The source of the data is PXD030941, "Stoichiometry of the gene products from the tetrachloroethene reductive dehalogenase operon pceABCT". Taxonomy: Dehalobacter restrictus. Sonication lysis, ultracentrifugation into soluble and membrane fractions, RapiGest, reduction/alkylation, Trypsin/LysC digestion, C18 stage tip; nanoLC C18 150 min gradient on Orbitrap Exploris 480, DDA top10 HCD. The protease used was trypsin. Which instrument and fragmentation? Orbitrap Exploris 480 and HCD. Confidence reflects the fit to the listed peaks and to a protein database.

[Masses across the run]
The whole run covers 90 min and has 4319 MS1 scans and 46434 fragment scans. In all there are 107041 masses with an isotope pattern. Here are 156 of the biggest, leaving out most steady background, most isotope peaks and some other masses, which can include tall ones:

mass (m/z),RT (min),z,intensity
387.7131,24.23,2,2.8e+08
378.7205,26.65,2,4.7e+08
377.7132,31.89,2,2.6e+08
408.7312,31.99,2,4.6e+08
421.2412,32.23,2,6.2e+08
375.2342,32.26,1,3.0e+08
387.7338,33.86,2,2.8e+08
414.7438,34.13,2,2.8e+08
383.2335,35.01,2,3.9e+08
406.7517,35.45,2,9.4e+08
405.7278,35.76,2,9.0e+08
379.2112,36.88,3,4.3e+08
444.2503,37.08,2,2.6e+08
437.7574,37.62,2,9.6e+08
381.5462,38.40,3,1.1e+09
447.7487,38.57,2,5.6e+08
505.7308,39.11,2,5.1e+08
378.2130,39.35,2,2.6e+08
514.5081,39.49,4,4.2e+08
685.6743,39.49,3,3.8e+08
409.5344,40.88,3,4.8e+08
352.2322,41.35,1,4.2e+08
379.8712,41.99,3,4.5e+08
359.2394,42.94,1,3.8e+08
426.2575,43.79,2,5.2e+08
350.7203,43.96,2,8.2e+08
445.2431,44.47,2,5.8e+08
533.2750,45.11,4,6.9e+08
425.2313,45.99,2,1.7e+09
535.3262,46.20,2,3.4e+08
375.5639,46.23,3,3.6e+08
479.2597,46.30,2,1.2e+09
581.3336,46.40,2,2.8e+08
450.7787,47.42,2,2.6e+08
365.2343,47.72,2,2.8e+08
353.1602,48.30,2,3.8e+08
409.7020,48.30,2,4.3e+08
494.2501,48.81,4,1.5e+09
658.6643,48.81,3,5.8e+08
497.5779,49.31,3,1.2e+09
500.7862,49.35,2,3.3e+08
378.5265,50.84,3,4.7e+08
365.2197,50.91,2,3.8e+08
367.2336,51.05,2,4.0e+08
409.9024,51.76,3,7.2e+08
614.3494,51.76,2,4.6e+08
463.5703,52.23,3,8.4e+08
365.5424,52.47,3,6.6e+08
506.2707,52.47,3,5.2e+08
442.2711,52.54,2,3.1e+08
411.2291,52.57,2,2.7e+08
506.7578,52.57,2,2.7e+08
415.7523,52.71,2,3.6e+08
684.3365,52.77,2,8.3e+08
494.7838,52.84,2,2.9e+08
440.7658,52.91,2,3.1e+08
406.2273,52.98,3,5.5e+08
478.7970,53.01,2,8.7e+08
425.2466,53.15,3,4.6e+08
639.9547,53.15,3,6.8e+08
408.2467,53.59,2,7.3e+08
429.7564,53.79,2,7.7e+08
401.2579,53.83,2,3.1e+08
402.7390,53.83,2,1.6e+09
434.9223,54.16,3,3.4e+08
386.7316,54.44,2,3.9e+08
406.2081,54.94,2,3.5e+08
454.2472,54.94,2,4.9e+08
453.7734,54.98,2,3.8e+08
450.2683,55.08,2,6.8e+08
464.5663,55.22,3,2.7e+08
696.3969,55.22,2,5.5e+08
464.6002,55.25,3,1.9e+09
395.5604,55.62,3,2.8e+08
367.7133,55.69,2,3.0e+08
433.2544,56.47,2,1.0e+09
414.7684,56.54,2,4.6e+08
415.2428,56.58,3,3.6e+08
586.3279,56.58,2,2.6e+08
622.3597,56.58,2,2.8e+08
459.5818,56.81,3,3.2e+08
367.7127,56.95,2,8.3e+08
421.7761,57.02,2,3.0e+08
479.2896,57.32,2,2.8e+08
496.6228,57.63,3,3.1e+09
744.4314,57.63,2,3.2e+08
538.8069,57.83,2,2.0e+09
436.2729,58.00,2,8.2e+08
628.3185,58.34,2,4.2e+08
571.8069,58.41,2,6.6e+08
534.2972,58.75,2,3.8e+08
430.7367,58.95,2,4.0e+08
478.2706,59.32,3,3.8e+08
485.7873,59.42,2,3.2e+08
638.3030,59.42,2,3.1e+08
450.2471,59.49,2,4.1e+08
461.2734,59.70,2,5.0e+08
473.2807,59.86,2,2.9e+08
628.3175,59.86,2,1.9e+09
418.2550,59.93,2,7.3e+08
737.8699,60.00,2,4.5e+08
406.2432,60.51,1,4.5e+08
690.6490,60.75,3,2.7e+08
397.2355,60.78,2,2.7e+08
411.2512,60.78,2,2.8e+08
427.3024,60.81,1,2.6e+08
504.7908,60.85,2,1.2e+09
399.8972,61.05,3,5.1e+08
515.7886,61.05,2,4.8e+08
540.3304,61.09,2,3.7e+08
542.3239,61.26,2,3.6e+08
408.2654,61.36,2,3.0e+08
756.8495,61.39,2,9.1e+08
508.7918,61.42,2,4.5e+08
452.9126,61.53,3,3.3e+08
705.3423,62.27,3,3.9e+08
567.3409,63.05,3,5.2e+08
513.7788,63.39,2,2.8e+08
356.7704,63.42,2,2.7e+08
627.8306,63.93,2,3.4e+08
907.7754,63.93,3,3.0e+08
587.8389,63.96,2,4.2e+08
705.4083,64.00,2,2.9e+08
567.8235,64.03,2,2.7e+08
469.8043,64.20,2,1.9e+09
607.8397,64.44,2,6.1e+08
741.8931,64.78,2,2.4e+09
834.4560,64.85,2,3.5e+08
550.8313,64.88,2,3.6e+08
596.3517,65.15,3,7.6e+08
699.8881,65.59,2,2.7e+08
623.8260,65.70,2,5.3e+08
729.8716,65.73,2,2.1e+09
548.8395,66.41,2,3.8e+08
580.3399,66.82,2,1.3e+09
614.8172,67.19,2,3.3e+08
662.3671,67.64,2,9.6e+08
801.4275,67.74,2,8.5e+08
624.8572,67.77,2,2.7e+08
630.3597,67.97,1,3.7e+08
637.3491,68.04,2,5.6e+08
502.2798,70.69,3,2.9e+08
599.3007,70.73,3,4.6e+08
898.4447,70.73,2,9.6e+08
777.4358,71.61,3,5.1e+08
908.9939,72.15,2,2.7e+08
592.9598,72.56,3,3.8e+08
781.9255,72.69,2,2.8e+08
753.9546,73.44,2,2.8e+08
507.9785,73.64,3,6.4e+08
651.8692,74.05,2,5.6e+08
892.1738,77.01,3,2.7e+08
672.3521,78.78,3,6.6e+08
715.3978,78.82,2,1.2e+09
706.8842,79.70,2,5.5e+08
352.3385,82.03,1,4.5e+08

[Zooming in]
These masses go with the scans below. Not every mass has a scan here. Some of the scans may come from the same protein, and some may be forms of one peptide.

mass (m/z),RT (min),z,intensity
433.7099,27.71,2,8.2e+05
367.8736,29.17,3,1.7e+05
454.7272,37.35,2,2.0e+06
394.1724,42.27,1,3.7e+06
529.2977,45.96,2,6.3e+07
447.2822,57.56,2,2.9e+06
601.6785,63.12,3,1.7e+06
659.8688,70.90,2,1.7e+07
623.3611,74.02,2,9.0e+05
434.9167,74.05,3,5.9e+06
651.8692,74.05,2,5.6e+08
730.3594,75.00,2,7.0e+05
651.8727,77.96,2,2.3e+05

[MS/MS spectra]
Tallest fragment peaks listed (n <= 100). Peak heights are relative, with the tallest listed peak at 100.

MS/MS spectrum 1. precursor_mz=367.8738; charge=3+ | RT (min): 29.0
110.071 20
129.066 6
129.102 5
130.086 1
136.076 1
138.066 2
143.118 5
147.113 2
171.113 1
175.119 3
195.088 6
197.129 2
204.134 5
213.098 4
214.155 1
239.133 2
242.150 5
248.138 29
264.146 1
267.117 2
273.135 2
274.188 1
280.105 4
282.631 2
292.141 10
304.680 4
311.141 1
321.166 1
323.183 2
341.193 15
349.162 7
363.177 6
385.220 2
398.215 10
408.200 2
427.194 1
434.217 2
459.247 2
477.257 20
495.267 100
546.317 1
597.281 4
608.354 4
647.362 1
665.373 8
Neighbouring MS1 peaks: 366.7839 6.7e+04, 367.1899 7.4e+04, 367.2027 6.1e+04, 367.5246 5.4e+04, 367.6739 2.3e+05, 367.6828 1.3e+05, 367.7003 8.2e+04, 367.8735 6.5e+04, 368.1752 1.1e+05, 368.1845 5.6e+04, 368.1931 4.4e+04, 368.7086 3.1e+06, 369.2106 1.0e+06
Putative IDs: no reliable match
Several fragments fit a peptide of similar m/z: AGLPGHGK (2+, m/z 368.71): b2+ 129.07, y1+ 147.11, y2+ 204.13, b3+ 242.15, y3+ 341.19, y4+ 398.22, y5+ 495.27, y6+ 608.35, y7+ 665.37

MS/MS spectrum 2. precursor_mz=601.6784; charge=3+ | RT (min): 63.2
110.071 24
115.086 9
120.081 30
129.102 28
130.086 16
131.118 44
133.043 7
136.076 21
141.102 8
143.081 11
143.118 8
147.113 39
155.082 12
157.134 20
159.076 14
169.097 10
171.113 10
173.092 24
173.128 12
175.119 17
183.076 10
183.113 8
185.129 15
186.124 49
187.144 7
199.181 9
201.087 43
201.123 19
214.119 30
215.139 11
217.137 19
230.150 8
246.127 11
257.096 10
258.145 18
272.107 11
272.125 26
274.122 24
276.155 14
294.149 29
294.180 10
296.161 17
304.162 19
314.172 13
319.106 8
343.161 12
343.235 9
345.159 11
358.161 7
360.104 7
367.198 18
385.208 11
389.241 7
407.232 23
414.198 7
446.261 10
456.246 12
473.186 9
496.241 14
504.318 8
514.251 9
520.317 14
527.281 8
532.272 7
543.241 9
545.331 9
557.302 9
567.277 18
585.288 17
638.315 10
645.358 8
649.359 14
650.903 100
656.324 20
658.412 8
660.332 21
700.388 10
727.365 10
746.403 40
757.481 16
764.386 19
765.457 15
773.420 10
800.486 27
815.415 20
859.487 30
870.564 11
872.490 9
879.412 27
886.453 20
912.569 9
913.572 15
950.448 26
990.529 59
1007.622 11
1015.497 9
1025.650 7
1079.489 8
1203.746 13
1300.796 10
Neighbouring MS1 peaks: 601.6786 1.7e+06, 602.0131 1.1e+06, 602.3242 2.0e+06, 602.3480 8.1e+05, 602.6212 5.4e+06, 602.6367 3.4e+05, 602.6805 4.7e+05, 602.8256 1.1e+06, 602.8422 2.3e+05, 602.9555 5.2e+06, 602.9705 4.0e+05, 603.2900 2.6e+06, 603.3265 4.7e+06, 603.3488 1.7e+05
Putative IDs:
  LC[+57.0215]TGAPPVHIVIVGIEK, 0.99
Source protein: Lactate utilization protein (GQ588_08485, A0A857DIB4)
Fragment assignments:
147.11 y1+
276.16 y2+
389.24 y3+
446.26 y4+
545.33 y5+
658.41 y6+
757.48 y7+
870.56 y8+
1007.62 y9+
504.32 y9++
1203.75 y11+
1300.80 y12+
650.90 y12++
765.46 y15++
274.12 b2+
129.10 y1-H2O+
130.09 y1-NH3+
258.15 y2-H2O+
246.13 a2+
294.18 int(PPV)
319.11 int(C[+57.0215]TG)
110.07 imm. H
133.04 imm. C(cam)
Probable second peptide in the scan: EALAEAAAEADDELLM[+15.9949]K (3+, m/z 602.62): b2+ 201.09, y2+ 294.15, b3+ 314.17, b4+ 385.21, y3+ 407.23, b5+ 514.25, y4+ 520.32, b6+ 585.29, y5+ 649.36, b7+ 656.32, b8+ 727.37, y6+ 764.39, y7+ 879.41, y8+ 950.45, y9+ 1079.49

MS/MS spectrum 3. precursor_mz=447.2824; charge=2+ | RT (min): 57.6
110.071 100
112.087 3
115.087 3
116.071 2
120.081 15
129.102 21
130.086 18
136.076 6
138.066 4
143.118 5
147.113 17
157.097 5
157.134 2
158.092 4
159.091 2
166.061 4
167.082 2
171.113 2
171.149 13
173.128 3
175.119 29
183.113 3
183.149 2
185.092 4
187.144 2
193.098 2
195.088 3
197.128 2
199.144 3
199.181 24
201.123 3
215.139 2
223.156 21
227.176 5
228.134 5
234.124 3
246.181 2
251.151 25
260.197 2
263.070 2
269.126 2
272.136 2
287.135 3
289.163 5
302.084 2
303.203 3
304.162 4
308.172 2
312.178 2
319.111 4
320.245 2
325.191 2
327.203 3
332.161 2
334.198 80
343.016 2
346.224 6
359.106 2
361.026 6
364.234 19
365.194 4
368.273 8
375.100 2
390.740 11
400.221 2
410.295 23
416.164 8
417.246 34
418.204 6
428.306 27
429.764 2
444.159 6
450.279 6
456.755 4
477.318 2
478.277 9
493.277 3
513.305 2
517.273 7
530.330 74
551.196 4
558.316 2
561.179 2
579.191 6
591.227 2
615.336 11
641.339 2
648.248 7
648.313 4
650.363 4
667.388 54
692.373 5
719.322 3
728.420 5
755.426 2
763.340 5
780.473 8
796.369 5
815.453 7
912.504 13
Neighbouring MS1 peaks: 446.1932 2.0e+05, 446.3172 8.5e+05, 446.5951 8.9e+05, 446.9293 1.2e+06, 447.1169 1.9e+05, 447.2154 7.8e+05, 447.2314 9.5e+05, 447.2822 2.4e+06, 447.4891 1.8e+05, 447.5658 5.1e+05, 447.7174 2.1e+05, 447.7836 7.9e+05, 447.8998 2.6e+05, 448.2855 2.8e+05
Putative IDs: no peptide assigned

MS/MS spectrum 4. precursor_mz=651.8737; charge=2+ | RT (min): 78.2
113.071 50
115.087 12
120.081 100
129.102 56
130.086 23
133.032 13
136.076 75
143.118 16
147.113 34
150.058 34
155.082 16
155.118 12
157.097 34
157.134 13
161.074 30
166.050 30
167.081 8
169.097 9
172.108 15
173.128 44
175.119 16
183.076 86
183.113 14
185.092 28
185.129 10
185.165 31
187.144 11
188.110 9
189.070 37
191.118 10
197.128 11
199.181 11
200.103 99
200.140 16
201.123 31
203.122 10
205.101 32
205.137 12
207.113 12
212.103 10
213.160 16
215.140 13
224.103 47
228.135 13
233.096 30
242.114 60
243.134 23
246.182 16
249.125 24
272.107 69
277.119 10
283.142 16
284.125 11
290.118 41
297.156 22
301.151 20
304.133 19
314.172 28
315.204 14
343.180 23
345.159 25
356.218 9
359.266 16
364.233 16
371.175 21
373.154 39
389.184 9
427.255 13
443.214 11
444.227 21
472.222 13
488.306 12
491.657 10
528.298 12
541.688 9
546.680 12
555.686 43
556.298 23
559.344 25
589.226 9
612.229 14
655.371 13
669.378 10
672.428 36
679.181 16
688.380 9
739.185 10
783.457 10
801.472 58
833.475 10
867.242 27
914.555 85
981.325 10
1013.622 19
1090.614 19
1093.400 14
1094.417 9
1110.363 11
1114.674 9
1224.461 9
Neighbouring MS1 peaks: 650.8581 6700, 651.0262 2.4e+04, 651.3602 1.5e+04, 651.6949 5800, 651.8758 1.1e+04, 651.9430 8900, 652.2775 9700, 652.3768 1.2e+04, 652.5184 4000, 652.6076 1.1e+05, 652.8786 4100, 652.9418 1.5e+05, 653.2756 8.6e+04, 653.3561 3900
Putative IDs:
  GMTVLELAELVK, 0.99
Source protein: Large ribosomal subunit protein bL12 (rplL, A0A857DH65)
Fragment assignments:
147.11 y1+
246.18 y2+
359.27 y3+
488.31 y4+
559.34 y5+
672.43 y6+
801.47 y7+
914.56 y8+
1013.62 y9+
1114.67 y10+
189.07 b2+
290.12 b3+
389.18 b4+
129.10 y1-H2O+
130.09 y1-NH3+
783.46 y7-H2O+
272.11 b3-H2O+
371.18 b4-H2O+
161.07 a2+
314.17 int(ELA)
356.22 int(LEL)
427.26 int(LELA)
443.21 int(ELAE)

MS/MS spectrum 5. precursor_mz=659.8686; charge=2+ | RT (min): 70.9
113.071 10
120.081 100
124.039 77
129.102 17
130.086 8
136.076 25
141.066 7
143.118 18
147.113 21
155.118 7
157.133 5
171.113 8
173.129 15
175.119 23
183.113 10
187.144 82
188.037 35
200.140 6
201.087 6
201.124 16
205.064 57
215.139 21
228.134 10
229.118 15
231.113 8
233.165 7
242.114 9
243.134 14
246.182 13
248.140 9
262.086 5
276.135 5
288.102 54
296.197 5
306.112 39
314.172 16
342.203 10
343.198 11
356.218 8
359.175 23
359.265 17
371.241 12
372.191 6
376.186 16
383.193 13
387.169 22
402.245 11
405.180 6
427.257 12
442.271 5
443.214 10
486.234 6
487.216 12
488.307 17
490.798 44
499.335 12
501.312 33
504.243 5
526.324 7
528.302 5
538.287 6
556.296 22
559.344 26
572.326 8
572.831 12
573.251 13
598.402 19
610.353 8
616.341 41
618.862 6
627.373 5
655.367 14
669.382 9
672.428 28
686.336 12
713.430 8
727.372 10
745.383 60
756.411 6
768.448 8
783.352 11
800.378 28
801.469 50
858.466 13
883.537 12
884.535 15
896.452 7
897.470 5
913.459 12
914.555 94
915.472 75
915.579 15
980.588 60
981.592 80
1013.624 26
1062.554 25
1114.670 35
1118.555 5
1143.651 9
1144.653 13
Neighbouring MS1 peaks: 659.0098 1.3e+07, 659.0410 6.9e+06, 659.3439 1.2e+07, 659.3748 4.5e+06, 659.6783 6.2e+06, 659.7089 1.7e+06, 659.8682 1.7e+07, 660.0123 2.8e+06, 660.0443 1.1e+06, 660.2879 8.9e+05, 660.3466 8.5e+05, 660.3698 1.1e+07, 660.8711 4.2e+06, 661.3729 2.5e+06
Relative to scan 4, the neutral mass is about 15.99 Da heavier. The peaks in common include that scan's y3+, y4+, y5+, y6+, y7+, y8+, y9+ and y10+. Shifted by that mass: scan 4's b2+ to 205.06, b3+ to 306.11, b4+ to 405.18.
Putative IDs:
  GM[+15.9949]TVLELAELVK, 0.99
Source protein: Large ribosomal subunit protein bL12 (rplL, A0A857DH65)
Fragment assignments:
147.11 y1+
246.18 y2+
359.27 y3+
488.31 y4+
559.34 y5+
672.43 y6+
801.47 y7+
914.56 y8+
1013.62 y9+
1114.67 y10+
205.06 b2+
306.11 b3+
405.18 b4+
129.10 y1-H2O+
130.09 y1-NH3+
141.07 b2-CH4SO+
242.11 b3-CH4SO+
288.10 b3-H2O+
387.17 b4-H2O+
314.17 int(ELA)
342.20 int(VLE)
356.22 int(LEL)
427.26 int(LELA)
443.21 int(ELAE)
Probable second peptide in the scan: DKEEALNLFGLEDVNLR (3+, m/z 659.01): y1+ 175.12, y3+ 402.25, y4+ 501.31, b5+ 573.25, y5+ 616.34, b6+ 686.34, y6+ 745.38, b7+ 800.38, y7+ 858.47, b8+ 913.46, y9+ 1062.55

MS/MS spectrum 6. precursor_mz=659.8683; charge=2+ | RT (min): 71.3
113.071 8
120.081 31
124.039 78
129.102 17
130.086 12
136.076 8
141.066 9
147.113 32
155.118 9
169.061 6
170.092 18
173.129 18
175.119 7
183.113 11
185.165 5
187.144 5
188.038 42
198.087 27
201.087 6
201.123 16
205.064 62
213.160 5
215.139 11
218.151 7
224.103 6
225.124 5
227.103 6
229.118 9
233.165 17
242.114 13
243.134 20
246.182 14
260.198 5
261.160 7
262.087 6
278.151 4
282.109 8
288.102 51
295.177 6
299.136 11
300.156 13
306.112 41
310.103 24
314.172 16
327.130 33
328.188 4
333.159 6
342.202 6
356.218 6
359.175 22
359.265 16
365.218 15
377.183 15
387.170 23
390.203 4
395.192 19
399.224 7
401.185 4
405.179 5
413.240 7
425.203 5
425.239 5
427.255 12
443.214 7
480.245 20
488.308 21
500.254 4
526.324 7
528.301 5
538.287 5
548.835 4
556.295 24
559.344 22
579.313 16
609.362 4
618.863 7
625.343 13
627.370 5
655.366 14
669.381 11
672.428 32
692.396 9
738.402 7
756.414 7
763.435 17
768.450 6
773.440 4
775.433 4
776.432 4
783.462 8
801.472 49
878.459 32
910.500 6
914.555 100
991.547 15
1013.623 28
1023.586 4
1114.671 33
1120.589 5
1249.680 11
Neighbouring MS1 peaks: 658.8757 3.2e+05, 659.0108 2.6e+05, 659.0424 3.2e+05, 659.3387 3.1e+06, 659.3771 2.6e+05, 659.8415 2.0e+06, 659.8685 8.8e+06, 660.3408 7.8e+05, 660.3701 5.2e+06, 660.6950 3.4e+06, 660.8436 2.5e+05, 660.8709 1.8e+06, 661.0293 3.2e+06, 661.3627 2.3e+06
The same precursor as scan 5 and at about the same time. The peaks in common include that scan's y3+, y4+, y5+, y6+, y7+, y8+, y9+ and y10+.
Putative IDs:
  GM[+15.9949]TVLELAELVK, 0.99
Source protein: Large ribosomal subunit protein bL12 (rplL, A0A857DH65)
Fragment assignments:
147.11 y1+
246.18 y2+
359.27 y3+
488.31 y4+
559.34 y5+
672.43 y6+
801.47 y7+
914.56 y8+
1013.62 y9+
1114.67 y10+
205.06 b2+
306.11 b3+
405.18 b4+
129.10 y1-H2O+
130.09 y1-NH3+
783.46 y7-H2O+
548.84 y10-H2O++
141.07 b2-CH4SO+
242.11 b3-CH4SO+
288.10 b3-H2O+
387.17 b4-H2O+
500.25 b5-H2O+
377.18 a4+
314.17 int(ELA)
342.20 int(VLE)
356.22 int(LEL)
413.24 int(AELV)
427.26 int(LELA)
443.21 int(ELAE)
Probable second peptide in the scan: LFELEVPEIHDGIVEIK (3+, m/z 660.70): y2+ 260.20, b2+ 261.16, b3+ 390.20, y7+ 773.44, y8+ 910.50, y9+ 1023.59, y11+ 1249.68

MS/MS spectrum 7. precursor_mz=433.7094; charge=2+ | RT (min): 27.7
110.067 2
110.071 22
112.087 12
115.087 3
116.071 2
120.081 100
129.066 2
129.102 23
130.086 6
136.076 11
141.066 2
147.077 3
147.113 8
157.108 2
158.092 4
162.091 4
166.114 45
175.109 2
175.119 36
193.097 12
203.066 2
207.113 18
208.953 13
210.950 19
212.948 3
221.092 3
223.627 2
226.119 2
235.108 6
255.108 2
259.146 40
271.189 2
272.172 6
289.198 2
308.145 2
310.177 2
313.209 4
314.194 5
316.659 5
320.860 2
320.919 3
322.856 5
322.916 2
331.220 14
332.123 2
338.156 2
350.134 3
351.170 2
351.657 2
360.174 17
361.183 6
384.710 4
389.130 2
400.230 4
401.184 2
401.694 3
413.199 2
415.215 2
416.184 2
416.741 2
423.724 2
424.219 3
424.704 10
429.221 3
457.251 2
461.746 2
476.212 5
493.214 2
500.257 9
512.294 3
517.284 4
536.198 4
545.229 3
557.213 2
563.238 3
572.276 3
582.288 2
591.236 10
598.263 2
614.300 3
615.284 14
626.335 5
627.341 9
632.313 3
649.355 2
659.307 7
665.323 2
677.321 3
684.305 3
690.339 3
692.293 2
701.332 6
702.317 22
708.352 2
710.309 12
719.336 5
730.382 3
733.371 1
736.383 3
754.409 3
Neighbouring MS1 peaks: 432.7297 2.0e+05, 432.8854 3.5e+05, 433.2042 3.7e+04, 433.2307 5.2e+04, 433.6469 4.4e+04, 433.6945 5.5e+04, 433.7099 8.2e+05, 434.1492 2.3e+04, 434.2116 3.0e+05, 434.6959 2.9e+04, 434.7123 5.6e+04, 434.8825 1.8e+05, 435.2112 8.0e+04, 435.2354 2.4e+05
Putative IDs:
  FSDADRR, 0.99
Fragment assignments:
175.12 y1+
331.22 y2+
517.28 y4+
259.15 y4++
632.31 y5+
316.66 y5++
719.34 y6+
360.17 y6++
235.11 b2+
350.13 b3+
536.20 b5+
692.29 b6+
157.11 y1-H2O+
158.09 y1-NH3+
313.21 y2-H2O+
314.19 y2-NH3+
429.22 y3-NH3+
500.26 y4-NH3+
614.30 y5-H2O+
615.28 y5-NH3+
308.15 y5-NH3++
701.33 y6-H2O+
702.32 y6-NH3+
351.17 y6-H2O++
332.12 b3-H2O+
207.11 a2+
424.70 precursor-H2O++
203.07 int(SD)
389.13 int(SDAD)
112.09 imm. R-NH3
120.08 imm. F

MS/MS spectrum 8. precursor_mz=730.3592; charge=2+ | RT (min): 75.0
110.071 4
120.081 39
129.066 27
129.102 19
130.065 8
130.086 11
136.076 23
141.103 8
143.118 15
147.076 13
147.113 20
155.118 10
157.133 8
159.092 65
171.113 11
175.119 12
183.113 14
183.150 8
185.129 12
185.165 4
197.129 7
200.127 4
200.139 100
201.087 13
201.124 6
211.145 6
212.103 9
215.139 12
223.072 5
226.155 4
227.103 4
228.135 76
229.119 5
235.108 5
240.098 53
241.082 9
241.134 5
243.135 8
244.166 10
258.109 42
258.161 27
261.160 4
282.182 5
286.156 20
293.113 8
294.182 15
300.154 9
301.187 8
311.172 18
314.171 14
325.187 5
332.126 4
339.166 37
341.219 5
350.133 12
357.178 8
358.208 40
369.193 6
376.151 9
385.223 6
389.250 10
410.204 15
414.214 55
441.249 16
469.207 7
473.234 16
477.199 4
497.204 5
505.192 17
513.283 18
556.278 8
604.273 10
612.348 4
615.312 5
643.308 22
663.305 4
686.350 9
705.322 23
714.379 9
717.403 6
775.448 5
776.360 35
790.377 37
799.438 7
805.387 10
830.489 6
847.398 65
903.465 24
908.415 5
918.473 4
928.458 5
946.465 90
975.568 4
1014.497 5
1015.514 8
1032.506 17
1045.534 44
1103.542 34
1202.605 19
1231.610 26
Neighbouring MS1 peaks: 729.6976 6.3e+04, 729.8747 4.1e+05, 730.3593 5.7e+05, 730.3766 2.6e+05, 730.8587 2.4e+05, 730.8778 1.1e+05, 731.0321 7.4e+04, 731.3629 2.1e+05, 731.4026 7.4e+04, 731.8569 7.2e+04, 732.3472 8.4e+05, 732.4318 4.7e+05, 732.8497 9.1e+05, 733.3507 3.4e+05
Putative IDs:
  EQVAEIFSDFFK, 0.99
Source protein: Lactate utilization protein (GQ588_08485, A0A857DIB4)
Fragment assignments:
147.11 y1+
294.18 y2+
441.25 y3+
556.28 y4+
643.31 y5+
790.38 y6+
903.47 y7+
1032.51 y8+
1103.54 y9+
1202.61 y10+
258.11 b2+
357.18 b3+
129.10 y1-H2O+
130.09 y1-NH3+
1014.50 y8-H2O+
240.10 b2-H2O+
241.08 b2-NH3+
339.17 b3-H2O+
410.20 b4-H2O+
300.15 int(VAE)
314.17 int(AEI)
332.13 int(FSD-H2O)
350.13 int(FSD)
497.20 int(FSDF)
120.08 imm. F

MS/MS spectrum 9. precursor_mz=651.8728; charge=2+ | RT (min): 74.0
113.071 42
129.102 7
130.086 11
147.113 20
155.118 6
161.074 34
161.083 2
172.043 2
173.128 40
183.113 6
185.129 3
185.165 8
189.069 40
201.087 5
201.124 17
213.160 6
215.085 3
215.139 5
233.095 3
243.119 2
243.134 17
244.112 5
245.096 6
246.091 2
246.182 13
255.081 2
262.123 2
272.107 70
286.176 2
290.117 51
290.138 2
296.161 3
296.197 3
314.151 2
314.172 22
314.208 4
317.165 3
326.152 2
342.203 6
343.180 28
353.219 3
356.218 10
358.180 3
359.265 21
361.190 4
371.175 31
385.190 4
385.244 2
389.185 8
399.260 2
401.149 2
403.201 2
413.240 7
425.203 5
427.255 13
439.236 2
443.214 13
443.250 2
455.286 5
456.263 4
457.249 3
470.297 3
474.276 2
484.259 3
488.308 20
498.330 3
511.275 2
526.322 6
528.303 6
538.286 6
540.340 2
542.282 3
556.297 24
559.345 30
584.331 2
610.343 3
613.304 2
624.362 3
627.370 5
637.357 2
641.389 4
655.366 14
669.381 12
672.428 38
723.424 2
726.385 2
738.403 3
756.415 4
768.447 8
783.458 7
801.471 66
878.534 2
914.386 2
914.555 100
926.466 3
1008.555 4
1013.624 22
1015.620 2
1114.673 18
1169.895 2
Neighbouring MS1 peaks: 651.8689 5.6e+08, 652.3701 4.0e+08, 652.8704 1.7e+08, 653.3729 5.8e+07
Same precursor as scan 4, but 4 min earlier. Shared peaks include scan 4's y3+, y4+, y5+, y6+, y7+, y8+, y9+ and y10+.
Putative IDs:
  GMTVLELAELVK, 0.99
Source protein: Large ribosomal subunit protein bL12 (rplL, A0A857DH65)
Fragment assignments:
147.11 y1+
246.18 y2+
359.27 y3+
488.31 y4+
559.35 y5+
672.43 y6+
801.47 y7+
914.56 y8+
1013.62 y9+
1114.67 y10+
189.07 b2+
290.12 b3+
389.19 b4+
129.10 y1-H2O+
130.09 y1-NH3+
470.30 y4-H2O+
783.46 y7-H2O+
272.11 b3-H2O+
371.18 b4-H2O+
484.26 b5-H2O+
613.30 b6-H2O+
726.39 b7-H2O+
926.47 b9-H2O+
161.07 a2+
262.12 a3+
361.19 a4+
173.13 int(TV-CO)
183.11 int(TV-H2O)
185.13 int(LA)
185.17 int(VL-CO)
201.09 int(AE)
201.12 int(TV)
213.16 int(VL)
215.09 int(MT-H2O)
215.14 int(LE-CO)
233.10 int(MT)
243.13 int(LE)
296.16 int(ELA-H2O)
296.20 int(TVL-H2O)
314.17 int(ELA)
314.21 int(TVL)
342.20 int(VLE)
356.22 int(LEL)
413.24 int(AELV)
427.26 int(LELA)
443.21 int(ELAE)
443.25 int(TVLE)
455.29 int(VLEL)

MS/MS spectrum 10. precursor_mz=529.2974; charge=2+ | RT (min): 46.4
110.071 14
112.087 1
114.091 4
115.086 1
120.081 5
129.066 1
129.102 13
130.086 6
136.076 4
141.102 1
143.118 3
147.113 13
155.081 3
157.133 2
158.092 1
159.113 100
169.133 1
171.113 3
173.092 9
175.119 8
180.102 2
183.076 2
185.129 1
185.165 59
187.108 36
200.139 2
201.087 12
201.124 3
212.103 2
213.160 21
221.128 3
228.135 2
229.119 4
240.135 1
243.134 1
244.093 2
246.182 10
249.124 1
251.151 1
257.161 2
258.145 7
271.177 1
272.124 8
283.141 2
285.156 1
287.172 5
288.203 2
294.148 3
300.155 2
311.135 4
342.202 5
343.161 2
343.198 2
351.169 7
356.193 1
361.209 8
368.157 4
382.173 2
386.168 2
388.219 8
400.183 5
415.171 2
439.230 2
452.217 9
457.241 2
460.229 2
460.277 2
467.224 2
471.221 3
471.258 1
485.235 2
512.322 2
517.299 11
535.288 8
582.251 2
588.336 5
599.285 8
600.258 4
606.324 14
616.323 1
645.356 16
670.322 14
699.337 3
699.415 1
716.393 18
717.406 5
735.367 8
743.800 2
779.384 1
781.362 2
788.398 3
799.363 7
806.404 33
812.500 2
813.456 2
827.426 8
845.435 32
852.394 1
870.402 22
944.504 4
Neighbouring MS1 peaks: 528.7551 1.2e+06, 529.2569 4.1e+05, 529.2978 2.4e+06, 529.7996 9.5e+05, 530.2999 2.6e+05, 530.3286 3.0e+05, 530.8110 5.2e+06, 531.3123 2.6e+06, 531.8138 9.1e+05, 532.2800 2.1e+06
Putative IDs:
  LVEAGAGVDVK, 0.99
Source protein: Large ribosomal subunit protein bL12 (rplL, A0A857DH65)
Fragment assignments:
147.11 y1+
246.18 y2+
361.21 y3+
460.28 y4+
517.30 y5+
588.34 y6+
645.36 y7+
716.39 y8+
845.44 y9+
944.50 y10+
213.16 b2+
342.20 b3+
129.10 y1-H2O+
130.09 y1-NH3+
343.20 y3-H2O+
827.43 y9-H2O+
185.17 a2+
228.14 int(AGV)
272.12 int(GVD)
285.16 int(GAGV)
300.16 int(VEA)
343.16 int(AGVD)

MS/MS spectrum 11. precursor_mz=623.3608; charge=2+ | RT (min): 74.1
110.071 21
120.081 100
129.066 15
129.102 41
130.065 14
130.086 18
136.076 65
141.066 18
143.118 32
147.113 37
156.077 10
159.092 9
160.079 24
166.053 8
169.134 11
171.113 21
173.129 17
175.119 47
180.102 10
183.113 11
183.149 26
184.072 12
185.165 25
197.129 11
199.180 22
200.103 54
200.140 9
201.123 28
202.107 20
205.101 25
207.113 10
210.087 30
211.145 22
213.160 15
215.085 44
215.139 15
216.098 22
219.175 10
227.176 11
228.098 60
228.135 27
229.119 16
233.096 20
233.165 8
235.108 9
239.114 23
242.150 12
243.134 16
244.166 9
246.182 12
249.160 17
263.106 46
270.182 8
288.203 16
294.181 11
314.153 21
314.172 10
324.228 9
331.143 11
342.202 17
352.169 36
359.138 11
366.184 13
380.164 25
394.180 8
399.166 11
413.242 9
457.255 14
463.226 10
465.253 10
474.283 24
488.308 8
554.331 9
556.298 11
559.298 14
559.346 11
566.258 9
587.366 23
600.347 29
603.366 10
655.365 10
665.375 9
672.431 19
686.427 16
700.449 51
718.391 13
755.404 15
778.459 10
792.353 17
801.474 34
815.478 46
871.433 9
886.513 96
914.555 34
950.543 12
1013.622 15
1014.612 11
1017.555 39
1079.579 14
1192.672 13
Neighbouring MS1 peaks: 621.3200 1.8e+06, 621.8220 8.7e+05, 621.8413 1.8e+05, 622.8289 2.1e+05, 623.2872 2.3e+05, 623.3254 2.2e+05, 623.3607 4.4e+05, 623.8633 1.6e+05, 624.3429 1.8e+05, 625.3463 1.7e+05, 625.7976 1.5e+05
Relative to scan 9, this peptide measures about 57.02 Da lighter. The peaks in common include scan 9's y1+, y2+, y4+, y5+, y6+, y7+, y8+ and y9+. Shifted by that mass: that scan's b3+ to 233.10 (b2+ here).
Putative IDs:
  MTVLELAELVK, 0.90
Source protein: Large ribosomal subunit protein bL12 (rplL, A0A857DH65)
Fragment assignments:
147.11 y1+
246.18 y2+
488.31 y4+
559.35 y5+
672.43 y6+
801.47 y7+
914.56 y8+
1013.62 y9+
233.10 b2+
129.10 y1-H2O+
130.09 y1-NH3+
215.09 b2-H2O+
314.15 b3-H2O+
205.10 a2+

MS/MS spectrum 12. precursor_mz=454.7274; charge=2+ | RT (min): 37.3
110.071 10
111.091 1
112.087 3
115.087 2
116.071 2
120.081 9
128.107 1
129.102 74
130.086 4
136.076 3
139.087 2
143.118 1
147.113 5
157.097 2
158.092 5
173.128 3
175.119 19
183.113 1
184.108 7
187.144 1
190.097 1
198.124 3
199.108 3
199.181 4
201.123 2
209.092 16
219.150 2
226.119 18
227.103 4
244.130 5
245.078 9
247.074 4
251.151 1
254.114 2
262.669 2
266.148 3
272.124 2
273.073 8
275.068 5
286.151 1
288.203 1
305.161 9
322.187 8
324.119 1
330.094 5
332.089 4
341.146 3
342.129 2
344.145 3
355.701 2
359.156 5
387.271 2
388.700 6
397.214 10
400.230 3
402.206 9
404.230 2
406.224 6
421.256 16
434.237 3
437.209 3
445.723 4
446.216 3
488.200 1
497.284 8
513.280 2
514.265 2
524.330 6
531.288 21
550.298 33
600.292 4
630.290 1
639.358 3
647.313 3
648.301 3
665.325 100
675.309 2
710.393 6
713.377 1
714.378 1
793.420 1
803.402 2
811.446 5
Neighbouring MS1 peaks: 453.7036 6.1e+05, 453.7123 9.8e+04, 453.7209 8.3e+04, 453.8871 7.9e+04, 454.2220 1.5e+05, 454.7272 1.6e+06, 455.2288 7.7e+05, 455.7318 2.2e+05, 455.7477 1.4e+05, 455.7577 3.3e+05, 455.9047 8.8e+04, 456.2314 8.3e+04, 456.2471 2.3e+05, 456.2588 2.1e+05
Putative IDs:
  DKDEVFR, 0.99
Source protein: Lactate utilization protein (GQ588_08485, A0A857DIB4)
Fragment assignments:
175.12 y1+
322.19 y2+
421.26 y3+
550.30 y4+
665.33 y5+
793.42 y6+
397.21 y6++
244.13 b2+
359.16 b3+
488.20 b4+
158.09 y1-NH3+
305.16 y2-NH3+
404.23 y3-NH3+
647.31 y5-H2O+
648.30 y5-NH3+
388.70 y6-NH3++
226.12 b2-H2O+
227.10 b2-NH3+
341.15 b3-H2O+
342.13 b3-NH3+
445.72 precursor-H2O++
446.22 precursor-NH3++
245.08 int(DE)
344.15 int(DEV)
112.09 imm. R-NH3
120.08 imm. F

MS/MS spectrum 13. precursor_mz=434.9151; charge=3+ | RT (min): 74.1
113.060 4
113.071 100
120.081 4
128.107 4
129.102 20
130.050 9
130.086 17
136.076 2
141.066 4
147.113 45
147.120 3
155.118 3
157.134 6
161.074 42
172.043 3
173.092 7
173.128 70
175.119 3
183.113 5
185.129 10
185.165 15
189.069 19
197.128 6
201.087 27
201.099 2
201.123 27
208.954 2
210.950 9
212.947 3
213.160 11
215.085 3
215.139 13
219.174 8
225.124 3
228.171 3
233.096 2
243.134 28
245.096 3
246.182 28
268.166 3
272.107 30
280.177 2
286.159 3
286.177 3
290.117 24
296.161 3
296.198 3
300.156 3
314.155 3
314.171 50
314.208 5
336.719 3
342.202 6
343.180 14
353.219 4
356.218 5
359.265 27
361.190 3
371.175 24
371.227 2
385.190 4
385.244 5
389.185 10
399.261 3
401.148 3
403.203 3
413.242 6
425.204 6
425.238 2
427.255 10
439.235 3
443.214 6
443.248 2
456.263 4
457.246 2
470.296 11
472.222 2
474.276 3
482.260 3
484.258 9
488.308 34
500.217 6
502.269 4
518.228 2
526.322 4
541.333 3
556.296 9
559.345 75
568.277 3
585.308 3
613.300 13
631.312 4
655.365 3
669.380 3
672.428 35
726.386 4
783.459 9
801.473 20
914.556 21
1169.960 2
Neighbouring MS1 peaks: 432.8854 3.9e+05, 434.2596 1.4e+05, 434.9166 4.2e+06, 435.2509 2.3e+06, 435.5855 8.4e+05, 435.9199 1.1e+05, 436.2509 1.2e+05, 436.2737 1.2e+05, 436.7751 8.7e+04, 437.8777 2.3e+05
The same neutral mass as scan 9, in a different charge state and at about the same time. Shared peaks include that scan's y1+, y2+, y3+, y4+, y5+, y6+, y7+ and y8+.
Putative IDs:
  GMTVLELAELVK, 0.99
Source protein: Large ribosomal subunit protein bL12 (rplL, A0A857DH65)
Fragment assignments:
147.11 y1+
246.18 y2+
359.27 y3+
488.31 y4+
559.35 y5+
280.18 y5++
672.43 y6+
336.72 y6++
801.47 y7+
914.56 y8+
189.07 b2+
290.12 b3+
389.19 b4+
502.27 b5+
631.31 b6+
129.10 y1-H2O+
130.09 y1-NH3+
228.17 y2-H2O+
470.30 y4-H2O+
541.33 y5-H2O+
783.46 y7-H2O+
272.11 b3-H2O+
371.18 b4-H2O+
484.26 b5-H2O+
613.30 b6-H2O+
726.39 b7-H2O+
161.07 a2+
361.19 a4+
474.28 a5+
157.13 int(LA-CO)
173.09 int(AE-CO)
173.13 int(TV-CO)
183.11 int(TV-H2O)
185.13 int(LA)
185.17 int(VL-CO)
201.09 int(AE)
201.12 int(TV)
213.16 int(VL)
215.09 int(MT-H2O)
215.14 int(LE-CO)
225.12 int(LE-H2O)
233.10 int(MT)
243.13 int(LE)
296.16 int(ELA-H2O)
296.20 int(TVL-H2O)
314.17 int(ELA)
314.21 int(TVL)
342.20 int(VLE)
356.22 int(LEL)
413.24 int(AELV)
427.26 int(LELA)
443.21 int(ELAE)
443.25 int(TVLE)

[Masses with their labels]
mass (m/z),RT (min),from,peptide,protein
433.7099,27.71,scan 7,FSDADRR,-
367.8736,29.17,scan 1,no label,-
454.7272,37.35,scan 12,DKDEVFR,Lactate utilization protein (A0A857DIB4)
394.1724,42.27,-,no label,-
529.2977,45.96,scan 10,LVEAGAGVDVK,rplL
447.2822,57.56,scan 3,no label,-
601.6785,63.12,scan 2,LC[+57.0215]TGAPPVHIVIVGIEK,Lactate utilization protein (A0A857DIB4)
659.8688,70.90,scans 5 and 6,GM[+15.9949]TVLELAELVK,rplL
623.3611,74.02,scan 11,MTVLELAELVK,rplL
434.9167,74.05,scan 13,GMTVLELAELVK,rplL
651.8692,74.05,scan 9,GMTVLELAELVK,rplL
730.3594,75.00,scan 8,EQVAEIFSDFFK,Lactate utilization protein (A0A857DIB4)
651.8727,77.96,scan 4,GMTVLELAELVK,rplL

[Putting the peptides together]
- Scans 2, 8 and 12: 3 peptides of Lactate utilization protein (GQ588_08485, A0A857DIB4). These scans cover residues 90-96, 162-173 and 226-242 of its 401 residues.
- Scans 4, 5, 6, 9, 10, 11 and 13: 3 peptides of Large ribosomal subunit protein bL12 (rplL, A0A857DH65). These scans cover residues 13-24 and 115-125 of its 125 residues.